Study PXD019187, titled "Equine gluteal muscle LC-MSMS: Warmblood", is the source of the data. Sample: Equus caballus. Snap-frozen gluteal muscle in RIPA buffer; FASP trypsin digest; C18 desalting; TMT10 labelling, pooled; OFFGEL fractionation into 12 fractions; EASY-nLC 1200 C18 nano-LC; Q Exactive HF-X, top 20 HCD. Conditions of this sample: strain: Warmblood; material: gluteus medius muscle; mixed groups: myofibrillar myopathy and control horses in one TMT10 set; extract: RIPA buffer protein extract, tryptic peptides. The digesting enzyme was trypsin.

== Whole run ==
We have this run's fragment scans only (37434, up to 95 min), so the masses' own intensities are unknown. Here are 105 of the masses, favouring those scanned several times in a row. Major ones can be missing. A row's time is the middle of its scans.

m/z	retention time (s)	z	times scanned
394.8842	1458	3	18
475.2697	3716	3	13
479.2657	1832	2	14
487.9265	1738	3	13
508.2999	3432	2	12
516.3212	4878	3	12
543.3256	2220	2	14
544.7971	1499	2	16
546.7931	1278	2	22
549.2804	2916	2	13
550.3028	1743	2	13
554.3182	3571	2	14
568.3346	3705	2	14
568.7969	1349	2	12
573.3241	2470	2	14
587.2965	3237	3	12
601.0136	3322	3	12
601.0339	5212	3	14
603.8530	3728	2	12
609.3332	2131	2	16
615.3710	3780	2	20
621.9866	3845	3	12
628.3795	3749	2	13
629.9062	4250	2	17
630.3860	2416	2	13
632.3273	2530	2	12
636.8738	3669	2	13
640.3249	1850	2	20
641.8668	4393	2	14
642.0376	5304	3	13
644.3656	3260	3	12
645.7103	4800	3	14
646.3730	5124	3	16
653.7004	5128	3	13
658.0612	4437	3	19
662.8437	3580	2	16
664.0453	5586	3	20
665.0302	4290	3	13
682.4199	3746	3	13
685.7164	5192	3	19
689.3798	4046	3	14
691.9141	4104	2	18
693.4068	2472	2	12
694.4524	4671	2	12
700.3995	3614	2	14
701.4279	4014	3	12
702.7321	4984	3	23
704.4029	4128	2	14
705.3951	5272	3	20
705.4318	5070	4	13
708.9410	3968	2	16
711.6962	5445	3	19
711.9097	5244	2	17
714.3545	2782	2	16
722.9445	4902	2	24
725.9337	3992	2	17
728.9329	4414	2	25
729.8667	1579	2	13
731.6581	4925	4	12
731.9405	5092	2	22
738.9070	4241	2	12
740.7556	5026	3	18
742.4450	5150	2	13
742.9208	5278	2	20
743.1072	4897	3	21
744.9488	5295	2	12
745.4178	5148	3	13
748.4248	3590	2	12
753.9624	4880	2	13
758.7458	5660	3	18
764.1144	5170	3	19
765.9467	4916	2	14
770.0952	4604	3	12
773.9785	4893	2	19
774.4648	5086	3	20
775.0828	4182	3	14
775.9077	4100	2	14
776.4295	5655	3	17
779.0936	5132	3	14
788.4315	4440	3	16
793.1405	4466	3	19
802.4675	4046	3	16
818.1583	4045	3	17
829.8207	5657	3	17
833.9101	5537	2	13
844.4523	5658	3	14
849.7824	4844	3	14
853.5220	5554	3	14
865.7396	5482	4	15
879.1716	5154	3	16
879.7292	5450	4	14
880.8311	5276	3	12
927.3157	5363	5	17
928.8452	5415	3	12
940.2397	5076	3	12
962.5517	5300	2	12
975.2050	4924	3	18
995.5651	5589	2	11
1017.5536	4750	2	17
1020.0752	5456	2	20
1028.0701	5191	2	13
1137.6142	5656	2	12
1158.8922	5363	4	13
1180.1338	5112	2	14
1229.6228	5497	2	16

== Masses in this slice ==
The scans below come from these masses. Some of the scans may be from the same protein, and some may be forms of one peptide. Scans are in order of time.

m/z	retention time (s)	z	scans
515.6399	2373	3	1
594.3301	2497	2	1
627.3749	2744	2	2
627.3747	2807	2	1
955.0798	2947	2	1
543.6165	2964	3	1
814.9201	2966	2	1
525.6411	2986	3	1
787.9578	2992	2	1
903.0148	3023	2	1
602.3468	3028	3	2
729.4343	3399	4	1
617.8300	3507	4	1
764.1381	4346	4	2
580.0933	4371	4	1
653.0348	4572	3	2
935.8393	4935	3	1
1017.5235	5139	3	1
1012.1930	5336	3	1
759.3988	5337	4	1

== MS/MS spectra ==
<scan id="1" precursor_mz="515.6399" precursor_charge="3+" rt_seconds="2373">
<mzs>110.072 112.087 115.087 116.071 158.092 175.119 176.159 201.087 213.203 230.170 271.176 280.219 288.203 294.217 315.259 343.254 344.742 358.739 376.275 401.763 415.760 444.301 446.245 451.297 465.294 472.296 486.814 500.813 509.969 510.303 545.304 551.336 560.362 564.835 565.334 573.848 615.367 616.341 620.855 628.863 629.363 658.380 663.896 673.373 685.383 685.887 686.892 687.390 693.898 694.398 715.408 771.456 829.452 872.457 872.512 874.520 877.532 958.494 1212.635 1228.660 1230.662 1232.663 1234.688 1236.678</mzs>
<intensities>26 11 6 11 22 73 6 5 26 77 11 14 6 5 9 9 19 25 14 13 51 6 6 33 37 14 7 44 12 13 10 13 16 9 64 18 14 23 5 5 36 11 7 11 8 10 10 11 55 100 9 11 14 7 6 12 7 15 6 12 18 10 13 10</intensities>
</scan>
Candidate sequences:
* (+229.16)-K(+229.16)ENVAEQLR: firm, 99%
Protein: Prostaglandin reductase 2 (PTGR2, F6T1P0)
Marked peaks:
175.119,y1
288.203,y2
545.304,y4
616.341,y5
715.408,y6
829.452,y7
958.494,y8
294.217,b1++
358.739,b2++
415.760,b3++
465.294,b4++
500.813,b5++
565.334,b6++
629.363,b7++
158.092,y1-NH3
271.176,y2-NH3
620.855,b7-NH3++
509.969,precursor-NH3+++
112.087,Imm-R-NH3
230.170,intact tag
510.303,precursor-NH3+++ isotope

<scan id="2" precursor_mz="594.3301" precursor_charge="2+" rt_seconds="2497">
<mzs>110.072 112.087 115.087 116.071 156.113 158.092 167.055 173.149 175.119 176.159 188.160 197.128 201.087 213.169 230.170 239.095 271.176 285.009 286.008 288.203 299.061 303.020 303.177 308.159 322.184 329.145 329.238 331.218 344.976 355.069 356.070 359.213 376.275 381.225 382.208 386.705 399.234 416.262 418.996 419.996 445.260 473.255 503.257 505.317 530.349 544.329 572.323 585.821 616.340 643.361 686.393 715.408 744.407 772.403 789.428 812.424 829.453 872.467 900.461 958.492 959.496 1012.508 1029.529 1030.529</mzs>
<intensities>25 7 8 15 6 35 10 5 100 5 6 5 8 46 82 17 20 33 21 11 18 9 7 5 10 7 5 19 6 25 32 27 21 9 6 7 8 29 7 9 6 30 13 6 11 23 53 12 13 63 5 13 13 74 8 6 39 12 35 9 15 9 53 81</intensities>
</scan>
Compared with scan 1, this peptide measures about 357.25 Da lighter. Shared peaks include scan 1's y1, y2, y5, y6 and y7.
Candidate sequences:
* (+229.16)-ENVAEQLR: firm, 99%
Protein: Prostaglandin reductase 2 (PTGR2, F6T1P0)
Marked peaks:
175.119,y1
288.203,y2
416.262,y3
616.340,y5
715.408,y6
829.453,y7
359.213,b1
473.255,b2
572.323,b3
643.361,b4
772.403,b5
900.461,b6
158.092,y1-NH3
271.176,y2-NH3
399.234,y3-NH3
812.424,y7-NH3
331.218,a1
445.260,a2
544.329,a3
744.407,a5
872.467,a6
585.821,precursor-NH3++
201.087,AE internal
329.145,AEQ internal
112.087,Imm-R-NH3
230.170,intact tag

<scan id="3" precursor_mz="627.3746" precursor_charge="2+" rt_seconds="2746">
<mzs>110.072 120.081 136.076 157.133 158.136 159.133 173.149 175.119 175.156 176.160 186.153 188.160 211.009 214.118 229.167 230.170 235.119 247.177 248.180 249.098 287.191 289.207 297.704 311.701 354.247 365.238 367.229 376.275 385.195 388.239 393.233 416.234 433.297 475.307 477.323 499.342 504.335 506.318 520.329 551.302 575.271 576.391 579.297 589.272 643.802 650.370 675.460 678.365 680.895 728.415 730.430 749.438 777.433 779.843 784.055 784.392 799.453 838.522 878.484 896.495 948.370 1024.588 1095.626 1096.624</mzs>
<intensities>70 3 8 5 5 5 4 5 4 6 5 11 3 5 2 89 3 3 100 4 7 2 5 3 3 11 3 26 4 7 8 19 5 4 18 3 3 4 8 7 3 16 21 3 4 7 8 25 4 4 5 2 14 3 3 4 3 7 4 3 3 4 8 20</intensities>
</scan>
Candidate sequences:
* (+229.16)-GEYVVTK(+229.16): firm, 99%
Protein: NADH dehydrogenase [ubiquinone] iron-sulfur protein 7, mitochondrial (NDUFS7, F7D489)
Marked peaks:
376.275,y1
477.323,y2
576.391,y3
675.460,y4
838.522,y5
287.191,b1
416.234,b2
579.297,b3
678.365,b4
777.433,b5
878.484,b6
388.239,a2
551.302,a3
650.370,a4
749.438,a5
136.076,Imm-Y
230.170,intact tag

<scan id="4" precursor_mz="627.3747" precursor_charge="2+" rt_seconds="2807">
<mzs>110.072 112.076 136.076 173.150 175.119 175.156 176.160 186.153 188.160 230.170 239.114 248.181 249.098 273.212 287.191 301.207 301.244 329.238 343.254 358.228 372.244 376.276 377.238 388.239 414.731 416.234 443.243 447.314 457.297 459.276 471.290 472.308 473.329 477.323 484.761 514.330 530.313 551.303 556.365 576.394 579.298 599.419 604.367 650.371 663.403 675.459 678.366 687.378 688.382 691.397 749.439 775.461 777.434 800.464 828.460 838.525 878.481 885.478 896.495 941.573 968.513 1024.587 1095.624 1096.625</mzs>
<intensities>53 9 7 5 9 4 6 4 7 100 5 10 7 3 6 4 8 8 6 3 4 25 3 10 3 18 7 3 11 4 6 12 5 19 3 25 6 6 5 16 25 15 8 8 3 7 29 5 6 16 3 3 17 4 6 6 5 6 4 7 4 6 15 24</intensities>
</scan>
The same precursor as scan 3. Recurring here: scan 3's b4, b5, b6, y1, y2, y3, y4 and y5.
Candidate sequences:
* (+229.16)-GEYVVTK(+229.16): firm, 99%
Protein: NADH dehydrogenase [ubiquinone] iron-sulfur protein 7, mitochondrial (NDUFS7, F7D489)
Marked peaks:
376.276,y1
477.323,y2
576.394,y3
675.459,y4
838.525,y5
287.191,b1
416.234,b2
579.298,b3
678.366,b4
777.434,b5
878.481,b6
388.239,a2
551.303,a3
650.371,a4
749.439,a5
136.076,Imm-Y
230.170,intact tag

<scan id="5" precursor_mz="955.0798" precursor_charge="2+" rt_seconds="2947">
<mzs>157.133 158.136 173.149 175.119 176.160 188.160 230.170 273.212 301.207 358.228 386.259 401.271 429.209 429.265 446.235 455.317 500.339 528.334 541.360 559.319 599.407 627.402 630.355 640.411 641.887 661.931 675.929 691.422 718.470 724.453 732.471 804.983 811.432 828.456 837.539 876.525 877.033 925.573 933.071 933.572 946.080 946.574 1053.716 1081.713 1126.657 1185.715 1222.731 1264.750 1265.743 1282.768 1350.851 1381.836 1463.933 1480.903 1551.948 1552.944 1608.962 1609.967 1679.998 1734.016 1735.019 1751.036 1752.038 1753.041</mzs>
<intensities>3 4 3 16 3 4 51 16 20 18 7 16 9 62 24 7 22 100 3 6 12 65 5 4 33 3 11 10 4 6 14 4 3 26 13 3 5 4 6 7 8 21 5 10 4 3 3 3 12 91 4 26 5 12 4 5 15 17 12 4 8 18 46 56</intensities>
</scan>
Candidate sequences:
* (+229.16)-AGAVVPK(+229.16)PTALPSSR: firm, 99%
Protein: NADH dehydrogenase [ubiquinone] iron-sulfur protein 7, mitochondrial (NDUFS7, F7D489)
Marked peaks:
175.119,y1
446.235,y4
559.319,y5
630.355,y6
828.456,y8
1185.715,y9
1282.768,y10
641.887,y10++
1381.836,y11
691.422,y11++
1480.903,y12
1551.948,y13
1608.962,y14
804.983,y14++
301.207,b1
358.228,b2
429.265,b3
528.334,b4
627.402,b5
724.453,b6
1081.713,b7
541.360,b7++
640.411,b9++
1350.851,b10
675.929,b10++
1463.933,b11
732.471,b11++
429.209,y4-NH3
811.432,y8-NH3
1264.750,y10-H2O
1265.743,y10-NH3
273.212,a1
401.271,a3
500.339,a4
599.407,a5
1053.716,a7
946.080,precursor-H2O++
946.574,precursor-NH3++
455.317,PK(+229.16) internal
837.539,PK(+229.16)PTAL internal
230.170,intact tag
1552.944,y13 isotope
1609.967,y14 isotope

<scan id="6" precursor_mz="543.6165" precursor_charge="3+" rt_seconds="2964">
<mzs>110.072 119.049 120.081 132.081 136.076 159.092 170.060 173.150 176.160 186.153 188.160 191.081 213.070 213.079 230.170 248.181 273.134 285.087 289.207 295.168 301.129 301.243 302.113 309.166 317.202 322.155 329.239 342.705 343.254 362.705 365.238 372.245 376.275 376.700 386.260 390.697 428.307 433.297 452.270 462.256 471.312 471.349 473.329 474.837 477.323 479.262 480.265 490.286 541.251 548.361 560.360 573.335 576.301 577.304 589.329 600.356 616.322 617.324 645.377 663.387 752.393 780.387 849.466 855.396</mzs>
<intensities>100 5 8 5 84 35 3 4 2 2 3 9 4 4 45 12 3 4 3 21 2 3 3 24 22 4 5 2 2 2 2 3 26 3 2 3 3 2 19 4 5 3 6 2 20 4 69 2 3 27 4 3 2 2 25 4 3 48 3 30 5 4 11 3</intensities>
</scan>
Candidate sequences:
* (+229.16)-SYHYWDATK(+229.16): firm, 99%
Protein: Aspartate aminotransferase, cytoplasmic (GOT1, P08906)
Marked peaks:
376.275,y1
477.323,y2
548.361,y3
663.387,y4
849.466,y5
317.202,b1
480.265,b2
617.324,b3
309.166,b3++
780.387,b4
390.697,b4++
541.251,b6++
645.377,y4-H2O
462.256,b2-H2O
289.207,a1
452.270,a2
589.329,a3
752.393,a4
273.134,YH-CO internal
301.129,YH internal
302.113,WD internal
110.072,Imm-H
136.076,Imm-Y
159.092,Imm-W
230.170,intact tag

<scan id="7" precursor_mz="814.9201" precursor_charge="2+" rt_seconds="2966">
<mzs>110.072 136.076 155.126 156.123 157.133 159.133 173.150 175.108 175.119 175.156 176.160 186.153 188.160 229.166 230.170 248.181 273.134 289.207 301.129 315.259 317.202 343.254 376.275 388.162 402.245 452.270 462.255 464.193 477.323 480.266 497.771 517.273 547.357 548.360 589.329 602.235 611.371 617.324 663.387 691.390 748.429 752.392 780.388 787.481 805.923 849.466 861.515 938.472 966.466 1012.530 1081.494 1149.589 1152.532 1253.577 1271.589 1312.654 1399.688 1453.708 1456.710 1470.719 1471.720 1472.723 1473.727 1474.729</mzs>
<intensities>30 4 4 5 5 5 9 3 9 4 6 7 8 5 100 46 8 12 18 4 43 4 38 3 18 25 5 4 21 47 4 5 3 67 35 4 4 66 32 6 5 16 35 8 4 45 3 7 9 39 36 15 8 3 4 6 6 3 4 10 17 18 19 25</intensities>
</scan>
Same neutral mass as scan 6, at another charge and at about the same time. The peaks in common include that scan's b2, b3, b4, y1, y2, y3, y4 and y5.
Candidate sequences:
* (+229.16)-SYHYWDATK(+229.16): firm, 99%
Protein: Aspartate aminotransferase, cytoplasmic (GOT1, P08906)
Marked peaks:
376.275,y1
477.323,y2
548.360,y3
663.387,y4
849.466,y5
1012.530,y6
1149.589,y7
1312.654,y8
317.202,b1
480.266,b2
617.324,b3
780.388,b4
966.466,b5
1081.494,b6
1152.532,b7
1253.577,b8
462.255,b2-H2O
289.207,a1
452.270,a2
589.329,a3
752.392,a4
938.472,a5
805.923,precursor-H2O++
273.134,YH-CO internal
301.129,YH internal
464.193,YHY internal
602.235,HYWD internal
110.072,Imm-H
136.076,Imm-Y
230.170,intact tag

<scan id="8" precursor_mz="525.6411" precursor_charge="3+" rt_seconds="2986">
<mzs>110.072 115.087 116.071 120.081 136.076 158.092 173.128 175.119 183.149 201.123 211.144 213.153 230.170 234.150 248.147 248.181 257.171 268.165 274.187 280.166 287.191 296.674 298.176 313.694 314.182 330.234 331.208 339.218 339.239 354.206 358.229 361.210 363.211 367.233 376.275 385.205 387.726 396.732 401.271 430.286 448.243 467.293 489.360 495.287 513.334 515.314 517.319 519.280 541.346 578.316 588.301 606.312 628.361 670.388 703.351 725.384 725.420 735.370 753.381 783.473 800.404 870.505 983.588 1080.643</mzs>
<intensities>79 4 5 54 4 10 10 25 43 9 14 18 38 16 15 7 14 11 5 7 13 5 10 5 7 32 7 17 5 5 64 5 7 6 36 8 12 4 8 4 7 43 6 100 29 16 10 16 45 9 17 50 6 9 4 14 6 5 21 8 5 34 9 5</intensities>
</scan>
Candidate sequences:
* (+229.16)-GAHPLSIEPIGVR: firm, 99%
Protein: Ceruloplasmin (CP, F6PQ46)
Marked peaks:
175.119,y1
274.187,y2
331.208,y3
541.346,y5
670.388,y6
783.473,y7
870.505,y8
983.588,y9
1080.643,y10
287.191,b1
358.229,b2
495.287,b3
248.147,b3++
296.674,b4++
396.732,b6++
158.092,y1-NH3
314.182,y3-NH3
387.726,b6-H2O++
330.234,a2
467.293,a3
173.128,LS-CO internal
183.149,PL-CO internal
201.123,LS internal
211.144,PL internal
268.165,PIG internal
280.166,PLS-H2O internal
298.176,PLS internal
367.233,PIGV internal
110.072,Imm-H
230.170,intact tag

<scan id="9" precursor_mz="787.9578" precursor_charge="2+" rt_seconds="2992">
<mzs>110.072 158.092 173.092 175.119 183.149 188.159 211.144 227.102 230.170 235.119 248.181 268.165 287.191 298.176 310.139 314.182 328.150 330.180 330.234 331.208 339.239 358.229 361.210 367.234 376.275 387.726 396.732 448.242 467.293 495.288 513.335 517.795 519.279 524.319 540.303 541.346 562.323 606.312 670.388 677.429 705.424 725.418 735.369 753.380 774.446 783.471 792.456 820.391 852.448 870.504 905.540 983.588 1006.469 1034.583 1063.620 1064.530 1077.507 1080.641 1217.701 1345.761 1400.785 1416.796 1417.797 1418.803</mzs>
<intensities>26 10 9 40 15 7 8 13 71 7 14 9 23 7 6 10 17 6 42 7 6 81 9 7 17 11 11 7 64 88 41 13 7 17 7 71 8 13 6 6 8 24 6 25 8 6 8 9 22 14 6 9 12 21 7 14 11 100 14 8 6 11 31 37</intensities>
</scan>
The same neutral mass as scan 8, in a different charge state and at about the same time. The peaks in common include scan 8's y1, y3, y5, y6, y7, y8, y9 and y10.
Candidate sequences:
* (+229.16)-GAHPLSIEPIGVR: firm, 99%
Protein: Ceruloplasmin (CP, F6PQ46)
Marked peaks:
175.119,y1
331.208,y3
541.346,y5
670.388,y6
783.471,y7
870.504,y8
983.588,y9
1080.641,y10
1217.701,y11
287.191,b1
358.229,b2
495.288,b3
705.424,b5
792.456,b6
396.732,b6++
905.540,b7
1034.583,b8
517.795,b8++
158.092,y1-NH3
314.182,y3-NH3
524.319,y5-NH3
1063.620,y10-NH3
774.446,b6-H2O
387.726,b6-H2O++
330.234,a2
467.293,a3
677.429,a5
183.149,PL-CO internal
211.144,PL internal
227.102,EP internal
235.119,HP internal
268.165,PIG internal
298.176,PLS internal
367.234,PIGV internal
540.303,PLSIE internal
110.072,Imm-H
230.170,intact tag

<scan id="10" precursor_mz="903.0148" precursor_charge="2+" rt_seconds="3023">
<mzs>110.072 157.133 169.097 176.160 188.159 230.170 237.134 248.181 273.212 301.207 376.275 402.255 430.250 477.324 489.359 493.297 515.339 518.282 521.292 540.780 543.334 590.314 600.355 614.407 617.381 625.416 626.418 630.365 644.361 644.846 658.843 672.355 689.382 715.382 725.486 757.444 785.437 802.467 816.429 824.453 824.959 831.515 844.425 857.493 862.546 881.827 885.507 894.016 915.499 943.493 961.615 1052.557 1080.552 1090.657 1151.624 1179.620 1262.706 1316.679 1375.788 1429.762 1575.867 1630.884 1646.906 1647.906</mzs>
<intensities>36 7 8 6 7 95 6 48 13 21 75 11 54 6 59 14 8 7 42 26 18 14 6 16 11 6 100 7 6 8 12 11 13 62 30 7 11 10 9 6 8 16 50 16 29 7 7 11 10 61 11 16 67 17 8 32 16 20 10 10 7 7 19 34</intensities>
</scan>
Candidate sequences:
* (+229.16)-AEIGDEVHVHLK(+229.16): firm, 99%
Protein: Ceruloplasmin (CP, F6PQ46)
Marked peaks:
376.275,y1
489.359,y2
626.418,y3
725.486,y4
862.546,y5
961.615,y6
1090.657,y7
1262.706,y9
1375.788,y10
301.207,b1
430.250,b2
543.334,b3
600.355,b4
715.382,b5
844.425,b6
943.493,b7
1080.552,b8
540.780,b8++
1179.620,b9
590.314,b9++
1316.679,b10
658.843,b10++
1429.762,b11
273.212,a1
402.255,a2
515.339,a3
816.429,a6
915.499,a7
1052.557,a8
1151.624,a9
894.016,precursor-H2O++
237.134,VH internal
110.072,Imm-H
230.170,intact tag

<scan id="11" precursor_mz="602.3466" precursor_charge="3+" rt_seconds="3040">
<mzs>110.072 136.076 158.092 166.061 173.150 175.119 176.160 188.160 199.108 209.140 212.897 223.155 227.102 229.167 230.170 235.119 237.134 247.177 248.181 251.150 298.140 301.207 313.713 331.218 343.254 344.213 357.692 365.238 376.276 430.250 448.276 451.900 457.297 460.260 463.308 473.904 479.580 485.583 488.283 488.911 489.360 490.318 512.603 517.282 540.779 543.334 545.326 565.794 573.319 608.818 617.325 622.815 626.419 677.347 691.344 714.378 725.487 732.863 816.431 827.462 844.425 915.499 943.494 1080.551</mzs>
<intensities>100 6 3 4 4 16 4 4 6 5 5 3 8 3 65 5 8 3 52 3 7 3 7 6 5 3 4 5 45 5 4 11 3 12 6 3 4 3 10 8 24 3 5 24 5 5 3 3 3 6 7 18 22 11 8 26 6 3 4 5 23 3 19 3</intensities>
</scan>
Same neutral mass as scan 10, at another charge and at about the same time. Shared peaks include that scan's b6, b7, b8, b8++, y1, y2, y3 and y4.
Candidate sequences:
* (+229.16)-AEIGDEVHVHLK(+229.16): firm, 99%
Protein: Ceruloplasmin (CP, F6PQ46)
Marked peaks:
376.276,y1
489.360,y2
626.419,y3
313.713,y3++
725.487,y4
301.207,b1
430.250,b2
543.334,b3
844.425,b6
943.494,b7
1080.551,b8
540.779,b8++
816.431,a6
915.499,a7
110.072,Imm-H
230.170,intact tag

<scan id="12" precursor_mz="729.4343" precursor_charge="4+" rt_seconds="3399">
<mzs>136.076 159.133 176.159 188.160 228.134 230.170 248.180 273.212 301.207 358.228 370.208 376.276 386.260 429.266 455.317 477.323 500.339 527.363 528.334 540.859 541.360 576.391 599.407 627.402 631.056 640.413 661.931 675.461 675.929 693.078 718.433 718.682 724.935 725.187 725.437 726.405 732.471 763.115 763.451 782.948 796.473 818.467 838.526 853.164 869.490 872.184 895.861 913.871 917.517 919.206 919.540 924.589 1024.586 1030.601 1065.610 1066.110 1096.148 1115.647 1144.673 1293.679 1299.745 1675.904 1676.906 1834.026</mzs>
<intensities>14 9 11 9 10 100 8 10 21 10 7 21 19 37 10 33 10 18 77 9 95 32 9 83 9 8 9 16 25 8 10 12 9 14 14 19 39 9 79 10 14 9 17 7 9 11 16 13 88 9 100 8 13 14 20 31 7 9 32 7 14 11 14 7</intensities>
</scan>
Relative to scan 5, the neutral mass is about 1005.56 Da heavier. Shared peaks include scan 5's b2, b3, b4, b5, b7++, b9++, b10++ and b11++. Shifted by that mass, divided by the ion's charge: scan 5's y8 to 1834.026 (y15 here), y10++ to 1144.673 (y17++ here).
Candidate sequences:
* (+229.16)-AGAVVPK(+229.16)PTALPSSRGEYVVTK(+229.16): firm, 99%
Protein: NADH dehydrogenase [ubiquinone] iron-sulfur protein 7, mitochondrial (NDUFS7, F7D489)
Marked peaks:
376.276,y1
477.323,y2
576.391,y3
675.461,y4
838.526,y5
1024.586,y7
726.405,y11++
782.948,y12++
818.467,y13++
1834.026,y15
917.517,y15++
1096.148,y16++
1144.673,y17++
763.451,y17+++
796.473,y18+++
872.184,y21+++
301.207,b1
358.228,b2
429.266,b3
528.334,b4
627.402,b5
541.360,b7++
640.413,b9++
675.929,b10++
732.471,b11++
631.056,b15+++
693.078,b17+++
1030.601,b17-NH3++
273.212,a1
500.339,a4
599.407,a5
724.935,precursor-H2O++++
725.187,precursor-NH3++++
228.134,GAV internal
455.317,PK(+229.16) internal
136.076,Imm-Y
230.170,intact tag
725.437,precursor-NH3++++ isotope

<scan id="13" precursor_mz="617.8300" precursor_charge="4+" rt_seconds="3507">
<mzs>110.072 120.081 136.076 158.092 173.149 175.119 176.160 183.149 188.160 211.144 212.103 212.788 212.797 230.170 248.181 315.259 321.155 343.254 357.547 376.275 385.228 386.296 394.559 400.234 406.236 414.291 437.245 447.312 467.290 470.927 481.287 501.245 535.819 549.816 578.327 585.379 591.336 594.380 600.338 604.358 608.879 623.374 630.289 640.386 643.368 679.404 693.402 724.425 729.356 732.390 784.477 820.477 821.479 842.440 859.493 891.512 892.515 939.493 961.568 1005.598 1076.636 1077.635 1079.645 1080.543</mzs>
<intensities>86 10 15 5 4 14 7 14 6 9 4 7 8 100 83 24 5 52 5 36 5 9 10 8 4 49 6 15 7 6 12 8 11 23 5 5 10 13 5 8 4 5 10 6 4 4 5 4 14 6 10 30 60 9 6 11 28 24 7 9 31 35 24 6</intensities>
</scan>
Candidate sequences:
* (+229.16)-VRLEAYHTQTTPLVEYYR: firm, 99%
Protein: Adenylate kinase 2, mitochondrial (AK2, F6XJN4)
Marked peaks:
175.119,y1
501.245,y3
630.289,y4
729.356,y5
842.440,y6
939.493,y7
961.568,b6
481.287,b6++
549.816,b7++
600.338,b8++
158.092,y1-NH3
321.155,y2-NH3
591.336,b8-H2O++
110.072,Imm-H
136.076,Imm-Y
230.170,intact tag
Another precursor seems to contribute: (+229.16)-LAPEFAK(+229.16)/2 at m/z 617.38, with y1 376.275, b2 414.291, y2 447.312, y3 594.380, b4 640.386, y5 820.477, y6 891.512

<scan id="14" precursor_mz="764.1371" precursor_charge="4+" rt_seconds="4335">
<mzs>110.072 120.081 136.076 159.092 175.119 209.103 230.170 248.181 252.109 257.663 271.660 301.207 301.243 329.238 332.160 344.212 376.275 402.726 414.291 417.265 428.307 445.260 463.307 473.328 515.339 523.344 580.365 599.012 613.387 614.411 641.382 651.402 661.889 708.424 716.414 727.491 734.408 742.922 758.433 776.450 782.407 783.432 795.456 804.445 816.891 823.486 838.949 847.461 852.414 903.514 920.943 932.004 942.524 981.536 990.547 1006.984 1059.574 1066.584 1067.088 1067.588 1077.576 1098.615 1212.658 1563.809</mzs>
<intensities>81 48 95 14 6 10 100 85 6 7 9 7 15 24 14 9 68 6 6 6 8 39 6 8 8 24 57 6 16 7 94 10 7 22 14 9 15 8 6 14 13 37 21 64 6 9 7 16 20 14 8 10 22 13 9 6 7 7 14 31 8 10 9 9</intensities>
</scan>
Candidate sequences:
* (+229.16)-NTPVYVSSPTWENHNGVFSGAGFK(+229.16): firm, 99%
Protein: Aspartate aminotransferase, cytoplasmic (GOT1, P08906)
Marked peaks:
376.275,y1
523.344,y2
580.365,y3
651.402,y4
708.424,y5
795.456,y6
942.524,y7
1098.615,y9
1212.658,y10
344.212,b1
445.260,b2
641.382,b4
804.445,b5
903.514,b6
990.547,b7
1077.576,b8
1006.984,b16++
1059.574,b8-H2O
417.265,a2
613.387,a4
776.450,a5
252.109,NH internal
110.072,Imm-H
120.081,Imm-F
136.076,Imm-Y
159.092,Imm-W
230.170,intact tag

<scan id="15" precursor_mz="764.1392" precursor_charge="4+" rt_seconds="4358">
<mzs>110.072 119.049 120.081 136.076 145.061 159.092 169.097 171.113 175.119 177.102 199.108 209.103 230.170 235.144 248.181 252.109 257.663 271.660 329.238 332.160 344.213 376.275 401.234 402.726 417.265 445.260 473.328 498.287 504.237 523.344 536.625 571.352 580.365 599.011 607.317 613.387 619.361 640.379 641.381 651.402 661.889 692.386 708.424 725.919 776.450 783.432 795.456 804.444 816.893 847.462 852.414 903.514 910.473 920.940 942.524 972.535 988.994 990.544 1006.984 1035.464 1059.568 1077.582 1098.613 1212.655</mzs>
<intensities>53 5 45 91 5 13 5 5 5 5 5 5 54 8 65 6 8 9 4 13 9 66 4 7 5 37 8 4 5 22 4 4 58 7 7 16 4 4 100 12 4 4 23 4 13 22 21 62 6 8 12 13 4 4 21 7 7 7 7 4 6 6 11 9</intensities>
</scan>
The same precursor as scan 14 and at about the same time. The peaks in common include scan 14's y2, y3, y4, y5, y6, y7, y9 and y10.
Candidate sequences:
* (+229.16)-NTPVYVSSPTWENHNGVFSGAGFK(+229.16): firm, 99%
Protein: Aspartate aminotransferase, cytoplasmic (GOT1, P08906)
Marked peaks:
376.275,y1
523.344,y2
580.365,y3
651.402,y4
708.424,y5
795.456,y6
942.524,y7
1098.613,y9
1212.655,y10
988.994,y16++
344.213,b1
445.260,b2
641.381,b4
804.444,b5
903.514,b6
990.544,b7
1077.582,b8
1006.984,b16++
972.535,b7-H2O
1059.568,b8-H2O
417.265,a2
613.387,a4
776.450,a5
145.061,SG internal
171.113,TP-CO internal
199.108,TP internal
252.109,NH internal
110.072,Imm-H
120.081,Imm-F
136.076,Imm-Y
159.092,Imm-W
230.170,intact tag

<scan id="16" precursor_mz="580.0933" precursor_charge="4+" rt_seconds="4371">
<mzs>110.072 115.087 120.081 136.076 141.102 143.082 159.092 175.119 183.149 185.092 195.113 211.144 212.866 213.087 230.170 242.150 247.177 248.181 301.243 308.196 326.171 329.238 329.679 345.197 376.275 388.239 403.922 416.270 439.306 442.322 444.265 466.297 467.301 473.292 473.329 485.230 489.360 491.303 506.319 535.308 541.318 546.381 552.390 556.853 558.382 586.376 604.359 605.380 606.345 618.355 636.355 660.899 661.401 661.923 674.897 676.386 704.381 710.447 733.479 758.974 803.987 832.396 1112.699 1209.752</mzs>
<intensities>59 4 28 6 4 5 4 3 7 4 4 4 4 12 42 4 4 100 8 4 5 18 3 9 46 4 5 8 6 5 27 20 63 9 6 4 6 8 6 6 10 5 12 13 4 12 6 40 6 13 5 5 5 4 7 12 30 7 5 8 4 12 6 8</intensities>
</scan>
Candidate sequences:
* (+229.16)-DVPYPPPLPPAVEAIRK(+229.16): firm, 98%
Protein: Prostaglandin reductase 2 (PTGR2, F6T1P0)
Marked peaks:
376.275,y1
1112.699,y8
556.853,y8++
1209.752,y9
605.380,y9++
403.922,y9+++
661.923,y10++
710.447,y11++
758.974,y12++
506.319,y12+++
345.197,b1
444.265,b2
541.318,b3
704.381,b4
416.270,a2
676.386,a4
308.196,PPL internal
136.076,Imm-Y
230.170,intact tag

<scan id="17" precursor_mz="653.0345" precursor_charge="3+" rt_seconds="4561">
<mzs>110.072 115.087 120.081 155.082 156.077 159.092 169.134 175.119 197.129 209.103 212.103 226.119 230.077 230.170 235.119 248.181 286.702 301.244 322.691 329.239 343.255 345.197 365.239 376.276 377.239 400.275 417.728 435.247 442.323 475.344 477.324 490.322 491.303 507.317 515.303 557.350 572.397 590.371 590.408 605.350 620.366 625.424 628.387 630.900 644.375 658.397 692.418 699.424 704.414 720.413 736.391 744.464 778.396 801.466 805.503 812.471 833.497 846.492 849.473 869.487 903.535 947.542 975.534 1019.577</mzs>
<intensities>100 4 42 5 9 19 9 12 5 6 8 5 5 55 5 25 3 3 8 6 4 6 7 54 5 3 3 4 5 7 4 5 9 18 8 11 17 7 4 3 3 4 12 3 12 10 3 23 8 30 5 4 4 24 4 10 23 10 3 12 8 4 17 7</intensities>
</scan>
Candidate sequences:
* (+229.16)-DLGLAFEIPQHMK(+229.16): firm, 99%
Protein: ATP-dependent RNA helicase (DDX1, A0A5F5PUY6)
Marked peaks:
376.276,y1
507.317,y2
644.375,y3
322.691,y3++
869.487,y5
435.247,y5++
345.197,b1
515.303,b3
628.387,b4
699.424,b5
846.492,b6
975.534,b7
947.542,a7
226.119,PQ internal
110.072,Imm-H
120.081,Imm-F
230.170,intact tag

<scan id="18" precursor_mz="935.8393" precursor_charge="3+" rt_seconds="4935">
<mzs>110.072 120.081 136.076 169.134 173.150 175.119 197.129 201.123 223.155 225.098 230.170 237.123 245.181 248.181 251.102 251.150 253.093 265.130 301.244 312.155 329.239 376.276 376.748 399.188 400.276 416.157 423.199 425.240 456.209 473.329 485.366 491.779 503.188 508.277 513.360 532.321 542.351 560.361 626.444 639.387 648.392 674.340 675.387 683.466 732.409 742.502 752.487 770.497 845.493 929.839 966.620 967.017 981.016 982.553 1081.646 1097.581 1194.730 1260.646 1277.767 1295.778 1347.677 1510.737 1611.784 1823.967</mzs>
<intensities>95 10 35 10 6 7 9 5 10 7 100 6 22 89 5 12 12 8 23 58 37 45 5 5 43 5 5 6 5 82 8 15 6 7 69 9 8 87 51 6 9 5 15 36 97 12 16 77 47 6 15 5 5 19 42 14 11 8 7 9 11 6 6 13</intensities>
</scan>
Candidate sequences:
* (+229.16)-VALIGSPVDLTYSYDHLGDSPK(+229.16): firm, 99%
Protein: NADH-ubiquinone oxidoreductase 75 kDa subunit, mitochondrial (NDUFS1, A0A9L0R454)
Marked peaks:
376.276,y1
473.329,y2
560.361,y3
675.387,y4
732.409,y5
845.493,y6
982.553,y7
491.779,y7++
1097.581,y8
1260.646,y9
1347.677,y10
674.340,y10++
1510.737,y11
1611.784,y12
329.239,b1
400.276,b2
513.360,b3
626.444,b4
683.466,b5
770.497,b6
966.620,b8
1081.646,b9
1194.730,b10
1295.778,b11
1823.967,b15
981.016,b16++
542.351,y3-H2O
752.487,b6-H2O
1277.767,b11-H2O
301.244,a1
485.366,a3
742.502,a6
929.839,precursor-H2O+++
169.134,PV-CO internal
197.129,PV internal
223.155,HL-CO internal
225.098,DH-CO internal
251.102,YS internal
251.150,HL internal
253.093,DH internal
312.155,PVD internal
399.188,SPVD internal
416.157,YDH internal
423.199,DHLG internal
425.240,PVDL internal
503.188,SYDH internal
110.072,Imm-H
136.076,Imm-Y
230.170,intact tag

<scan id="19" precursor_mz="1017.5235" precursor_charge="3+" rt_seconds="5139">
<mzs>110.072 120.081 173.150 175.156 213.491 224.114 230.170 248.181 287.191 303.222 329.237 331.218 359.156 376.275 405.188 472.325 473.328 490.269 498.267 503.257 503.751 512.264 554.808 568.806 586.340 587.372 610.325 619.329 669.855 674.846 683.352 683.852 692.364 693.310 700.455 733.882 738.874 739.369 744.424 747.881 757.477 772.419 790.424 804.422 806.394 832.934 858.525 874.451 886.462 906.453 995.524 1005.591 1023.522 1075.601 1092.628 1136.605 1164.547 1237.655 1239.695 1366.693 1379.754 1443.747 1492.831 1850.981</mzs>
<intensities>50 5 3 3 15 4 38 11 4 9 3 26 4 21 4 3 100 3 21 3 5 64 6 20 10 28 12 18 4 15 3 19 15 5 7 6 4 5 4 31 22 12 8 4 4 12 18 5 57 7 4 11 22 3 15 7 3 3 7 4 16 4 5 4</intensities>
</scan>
Candidate sequences:
* (+229.16)-TPGTWNHITEQIGM(+15.99)FSFTGLNPK(+229.16): firm, 99%
Protein: Aspartate aminotransferase, cytoplasmic (GOT1, P08906)
Marked peaks:
376.275,y1
473.328,y2
587.372,y3
700.455,y4
757.477,y5
858.525,y6
1005.591,y7
1092.628,y8
1239.695,y9
1443.747,y11
331.218,b1
586.340,b4
772.419,b5
886.462,b6
1023.522,b7
512.264,b7++
1136.605,b8
568.806,b8++
1237.655,b9
619.329,b9++
1366.693,b10
683.852,b10++
747.881,b11++
804.422,b12++
832.934,b13++
906.453,b14++
1075.601,y8-NH3
1379.754,y11-CH4SO
1492.831,y12-CH4SO
1850.981,y15-CH4SO
503.257,b7-H2O++
503.751,b7-NH3++
610.325,b9-H2O++
674.846,b10-H2O++
738.874,b11-H2O++
739.369,b11-NH3++
303.222,a1
744.424,a5
995.524,a7
359.156,TEQ internal
693.310,PGTWNH internal
110.072,Imm-H
120.081,Imm-F
230.170,intact tag

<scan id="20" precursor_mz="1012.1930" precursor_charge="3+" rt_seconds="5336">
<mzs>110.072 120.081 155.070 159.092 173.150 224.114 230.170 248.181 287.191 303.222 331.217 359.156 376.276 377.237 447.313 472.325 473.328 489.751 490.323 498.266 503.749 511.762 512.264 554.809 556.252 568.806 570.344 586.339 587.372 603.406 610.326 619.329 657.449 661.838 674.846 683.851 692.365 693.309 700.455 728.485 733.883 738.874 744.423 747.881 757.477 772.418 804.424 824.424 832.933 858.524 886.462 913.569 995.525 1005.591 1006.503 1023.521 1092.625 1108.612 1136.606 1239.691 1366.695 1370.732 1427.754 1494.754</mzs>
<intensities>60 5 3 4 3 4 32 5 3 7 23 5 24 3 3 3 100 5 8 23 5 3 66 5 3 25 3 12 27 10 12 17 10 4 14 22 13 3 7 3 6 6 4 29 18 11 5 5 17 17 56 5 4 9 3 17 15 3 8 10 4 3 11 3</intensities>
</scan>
Against scan 19, the neutral mass is about 15.99 Da lighter. The peaks in common include that scan's y2, y3, y4, y5, y6, y7, y8 and y9. Moved by the same mass: that scan's y11 to 1427.754.
Candidate sequences:
* (+229.16)-TPGTWNHITEQIGMFSFTGLNPK(+229.16): firm, 99%
Protein: Aspartate aminotransferase, cytoplasmic (GOT1, P08906)
Marked peaks:
376.276,y1
473.328,y2
587.372,y3
700.455,y4
757.477,y5
858.524,y6
1005.591,y7
1092.625,y8
1239.691,y9
1370.732,y10
1427.754,y11
331.217,b1
586.339,b4
772.418,b5
886.462,b6
1023.521,b7
512.264,b7++
1136.606,b8
568.806,b8++
619.329,b9++
1366.695,b10
683.851,b10++
1494.754,b11
747.881,b11++
804.424,b12++
832.933,b13++
570.344,y3-NH3
503.749,b7-NH3++
610.326,b9-H2O++
674.846,b10-H2O++
738.874,b11-H2O++
824.424,b13-NH3++
303.222,a1
744.423,a5
995.525,a7
1108.612,a8
359.156,TEQ internal
556.252,PGTWN internal
693.309,PGTWNH internal
110.072,Imm-H
120.081,Imm-F
159.092,Imm-W
230.170,intact tag

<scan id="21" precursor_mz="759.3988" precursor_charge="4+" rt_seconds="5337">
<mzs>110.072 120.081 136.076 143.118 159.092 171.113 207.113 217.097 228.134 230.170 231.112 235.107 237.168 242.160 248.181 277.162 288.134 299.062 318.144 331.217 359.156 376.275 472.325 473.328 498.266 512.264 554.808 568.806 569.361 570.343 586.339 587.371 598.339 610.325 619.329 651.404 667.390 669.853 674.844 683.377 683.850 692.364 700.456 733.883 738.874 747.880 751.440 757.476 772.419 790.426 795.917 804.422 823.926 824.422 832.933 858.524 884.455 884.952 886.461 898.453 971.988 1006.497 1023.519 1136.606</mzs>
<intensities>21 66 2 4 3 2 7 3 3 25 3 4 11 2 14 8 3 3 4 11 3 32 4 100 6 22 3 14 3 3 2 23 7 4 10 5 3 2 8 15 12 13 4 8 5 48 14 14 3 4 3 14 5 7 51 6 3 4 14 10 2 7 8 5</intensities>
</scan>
Same neutral mass as scan 20, at another charge and at about the same time. The peaks in common include that scan's b12++, b13++, y1, y2, y3, y4, y5 and y6.
Candidate sequences:
* (+229.16)-TPGTWNHITEQIGMFSFTGLNPK(+229.16): firm, 99%
Protein: Aspartate aminotransferase, cytoplasmic (GOT1, P08906)
Marked peaks:
376.275,y1
473.328,y2
237.168,y2++
587.371,y3
700.456,y4
757.476,y5
858.524,y6
331.217,b1
586.339,b4
772.419,b5
886.461,b6
1023.519,b7
512.264,b7++
1136.606,b8
568.806,b8++
619.329,b9++
683.850,b10++
747.880,b11++
804.422,b12++
832.933,b13++
898.453,b14++
971.988,b15++
569.361,y3-H2O
570.343,y3-NH3
1006.497,b7-NH3
610.325,b9-H2O++
674.844,b10-H2O++
738.874,b11-H2O++
823.926,b13-H2O++
824.422,b13-NH3++
143.118,IG-CO internal
171.113,IG internal
207.113,FS-CO internal
217.097,FS-H2O internal
228.134,LN internal
235.107,FS internal
288.134,TW internal
359.156,TEQ internal
110.072,Imm-H
120.081,Imm-F
159.092,Imm-W
230.170,intact tag

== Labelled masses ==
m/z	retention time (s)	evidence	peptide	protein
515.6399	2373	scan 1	(+229.16)-K(+229.16)ENVAEQLR	PTGR2
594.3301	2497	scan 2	(+229.16)-ENVAEQLR	PTGR2
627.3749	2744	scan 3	(+229.16)-GEYVVTK(+229.16)	NDUFS7
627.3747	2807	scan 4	(+229.16)-GEYVVTK(+229.16)	NDUFS7
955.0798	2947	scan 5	(+229.16)-AGAVVPK(+229.16)PTALPSSR	NDUFS7
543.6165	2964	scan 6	(+229.16)-SYHYWDATK(+229.16)	GOT1
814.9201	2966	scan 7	(+229.16)-SYHYWDATK(+229.16)	GOT1
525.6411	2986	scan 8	(+229.16)-GAHPLSIEPIGVR	Ceruloplasmin (F6PQ46)
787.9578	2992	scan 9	(+229.16)-GAHPLSIEPIGVR	Ceruloplasmin (F6PQ46)
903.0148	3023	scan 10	(+229.16)-AEIGDEVHVHLK(+229.16)	Ceruloplasmin (F6PQ46)
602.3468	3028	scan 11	(+229.16)-AEIGDEVHVHLK(+229.16)	Ceruloplasmin (F6PQ46)
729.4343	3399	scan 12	(+229.16)-AGAVVPK(+229.16)PTALPSSRGEYVVTK(+229.16)	NDUFS7
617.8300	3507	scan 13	(+229.16)-VRLEAYHTQTTPLVEYYR	AK2
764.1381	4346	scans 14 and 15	(+229.16)-NTPVYVSSPTWENHNGVFSGAGFK(+229.16)	GOT1
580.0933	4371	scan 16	(+229.16)-DVPYPPPLPPAVEAIRK(+229.16)	PTGR2
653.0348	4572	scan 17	(+229.16)-DLGLAFEIPQHMK(+229.16)	DDX1
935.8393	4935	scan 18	(+229.16)-VALIGSPVDLTYSYDHLGDSPK(+229.16)	NDUFS1
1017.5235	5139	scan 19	(+229.16)-TPGTWNHITEQIGM(+15.99)FSFTGLNPK(+229.16)	GOT1
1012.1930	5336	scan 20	(+229.16)-TPGTWNHITEQIGMFSFTGLNPK(+229.16)	GOT1
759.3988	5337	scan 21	(+229.16)-TPGTWNHITEQIGMFSFTGLNPK(+229.16)	GOT1

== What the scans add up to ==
- Scans 1, 2 and 16: 3 peptides of Prostaglandin reductase 2 (PTGR2, F6T1P0). These scans cover residues 210-218 and 262-278 of its 351 residues.
- Scans 3, 4, 5 and 12: 3 peptides of NADH dehydrogenase [ubiquinone] iron-sulfur protein 7, mitochondrial (NDUFS7, F7D489). These scans cover residues 48-69 of its 216 residues.
- Scans 6, 7, 14, 15, 19, 20 and 21: 3 peptides of Aspartate aminotransferase, cytoplasmic (GOT1, P08906). These scans cover residues 131-154, 158-166 and 347-369 of its 413 residues.
- Scans 8, 9, 10 and 11: 2 peptides of Ceruloplasmin (CP, F6PQ46). These scans cover residues 98-109 and 468-480 of its 1066 residues.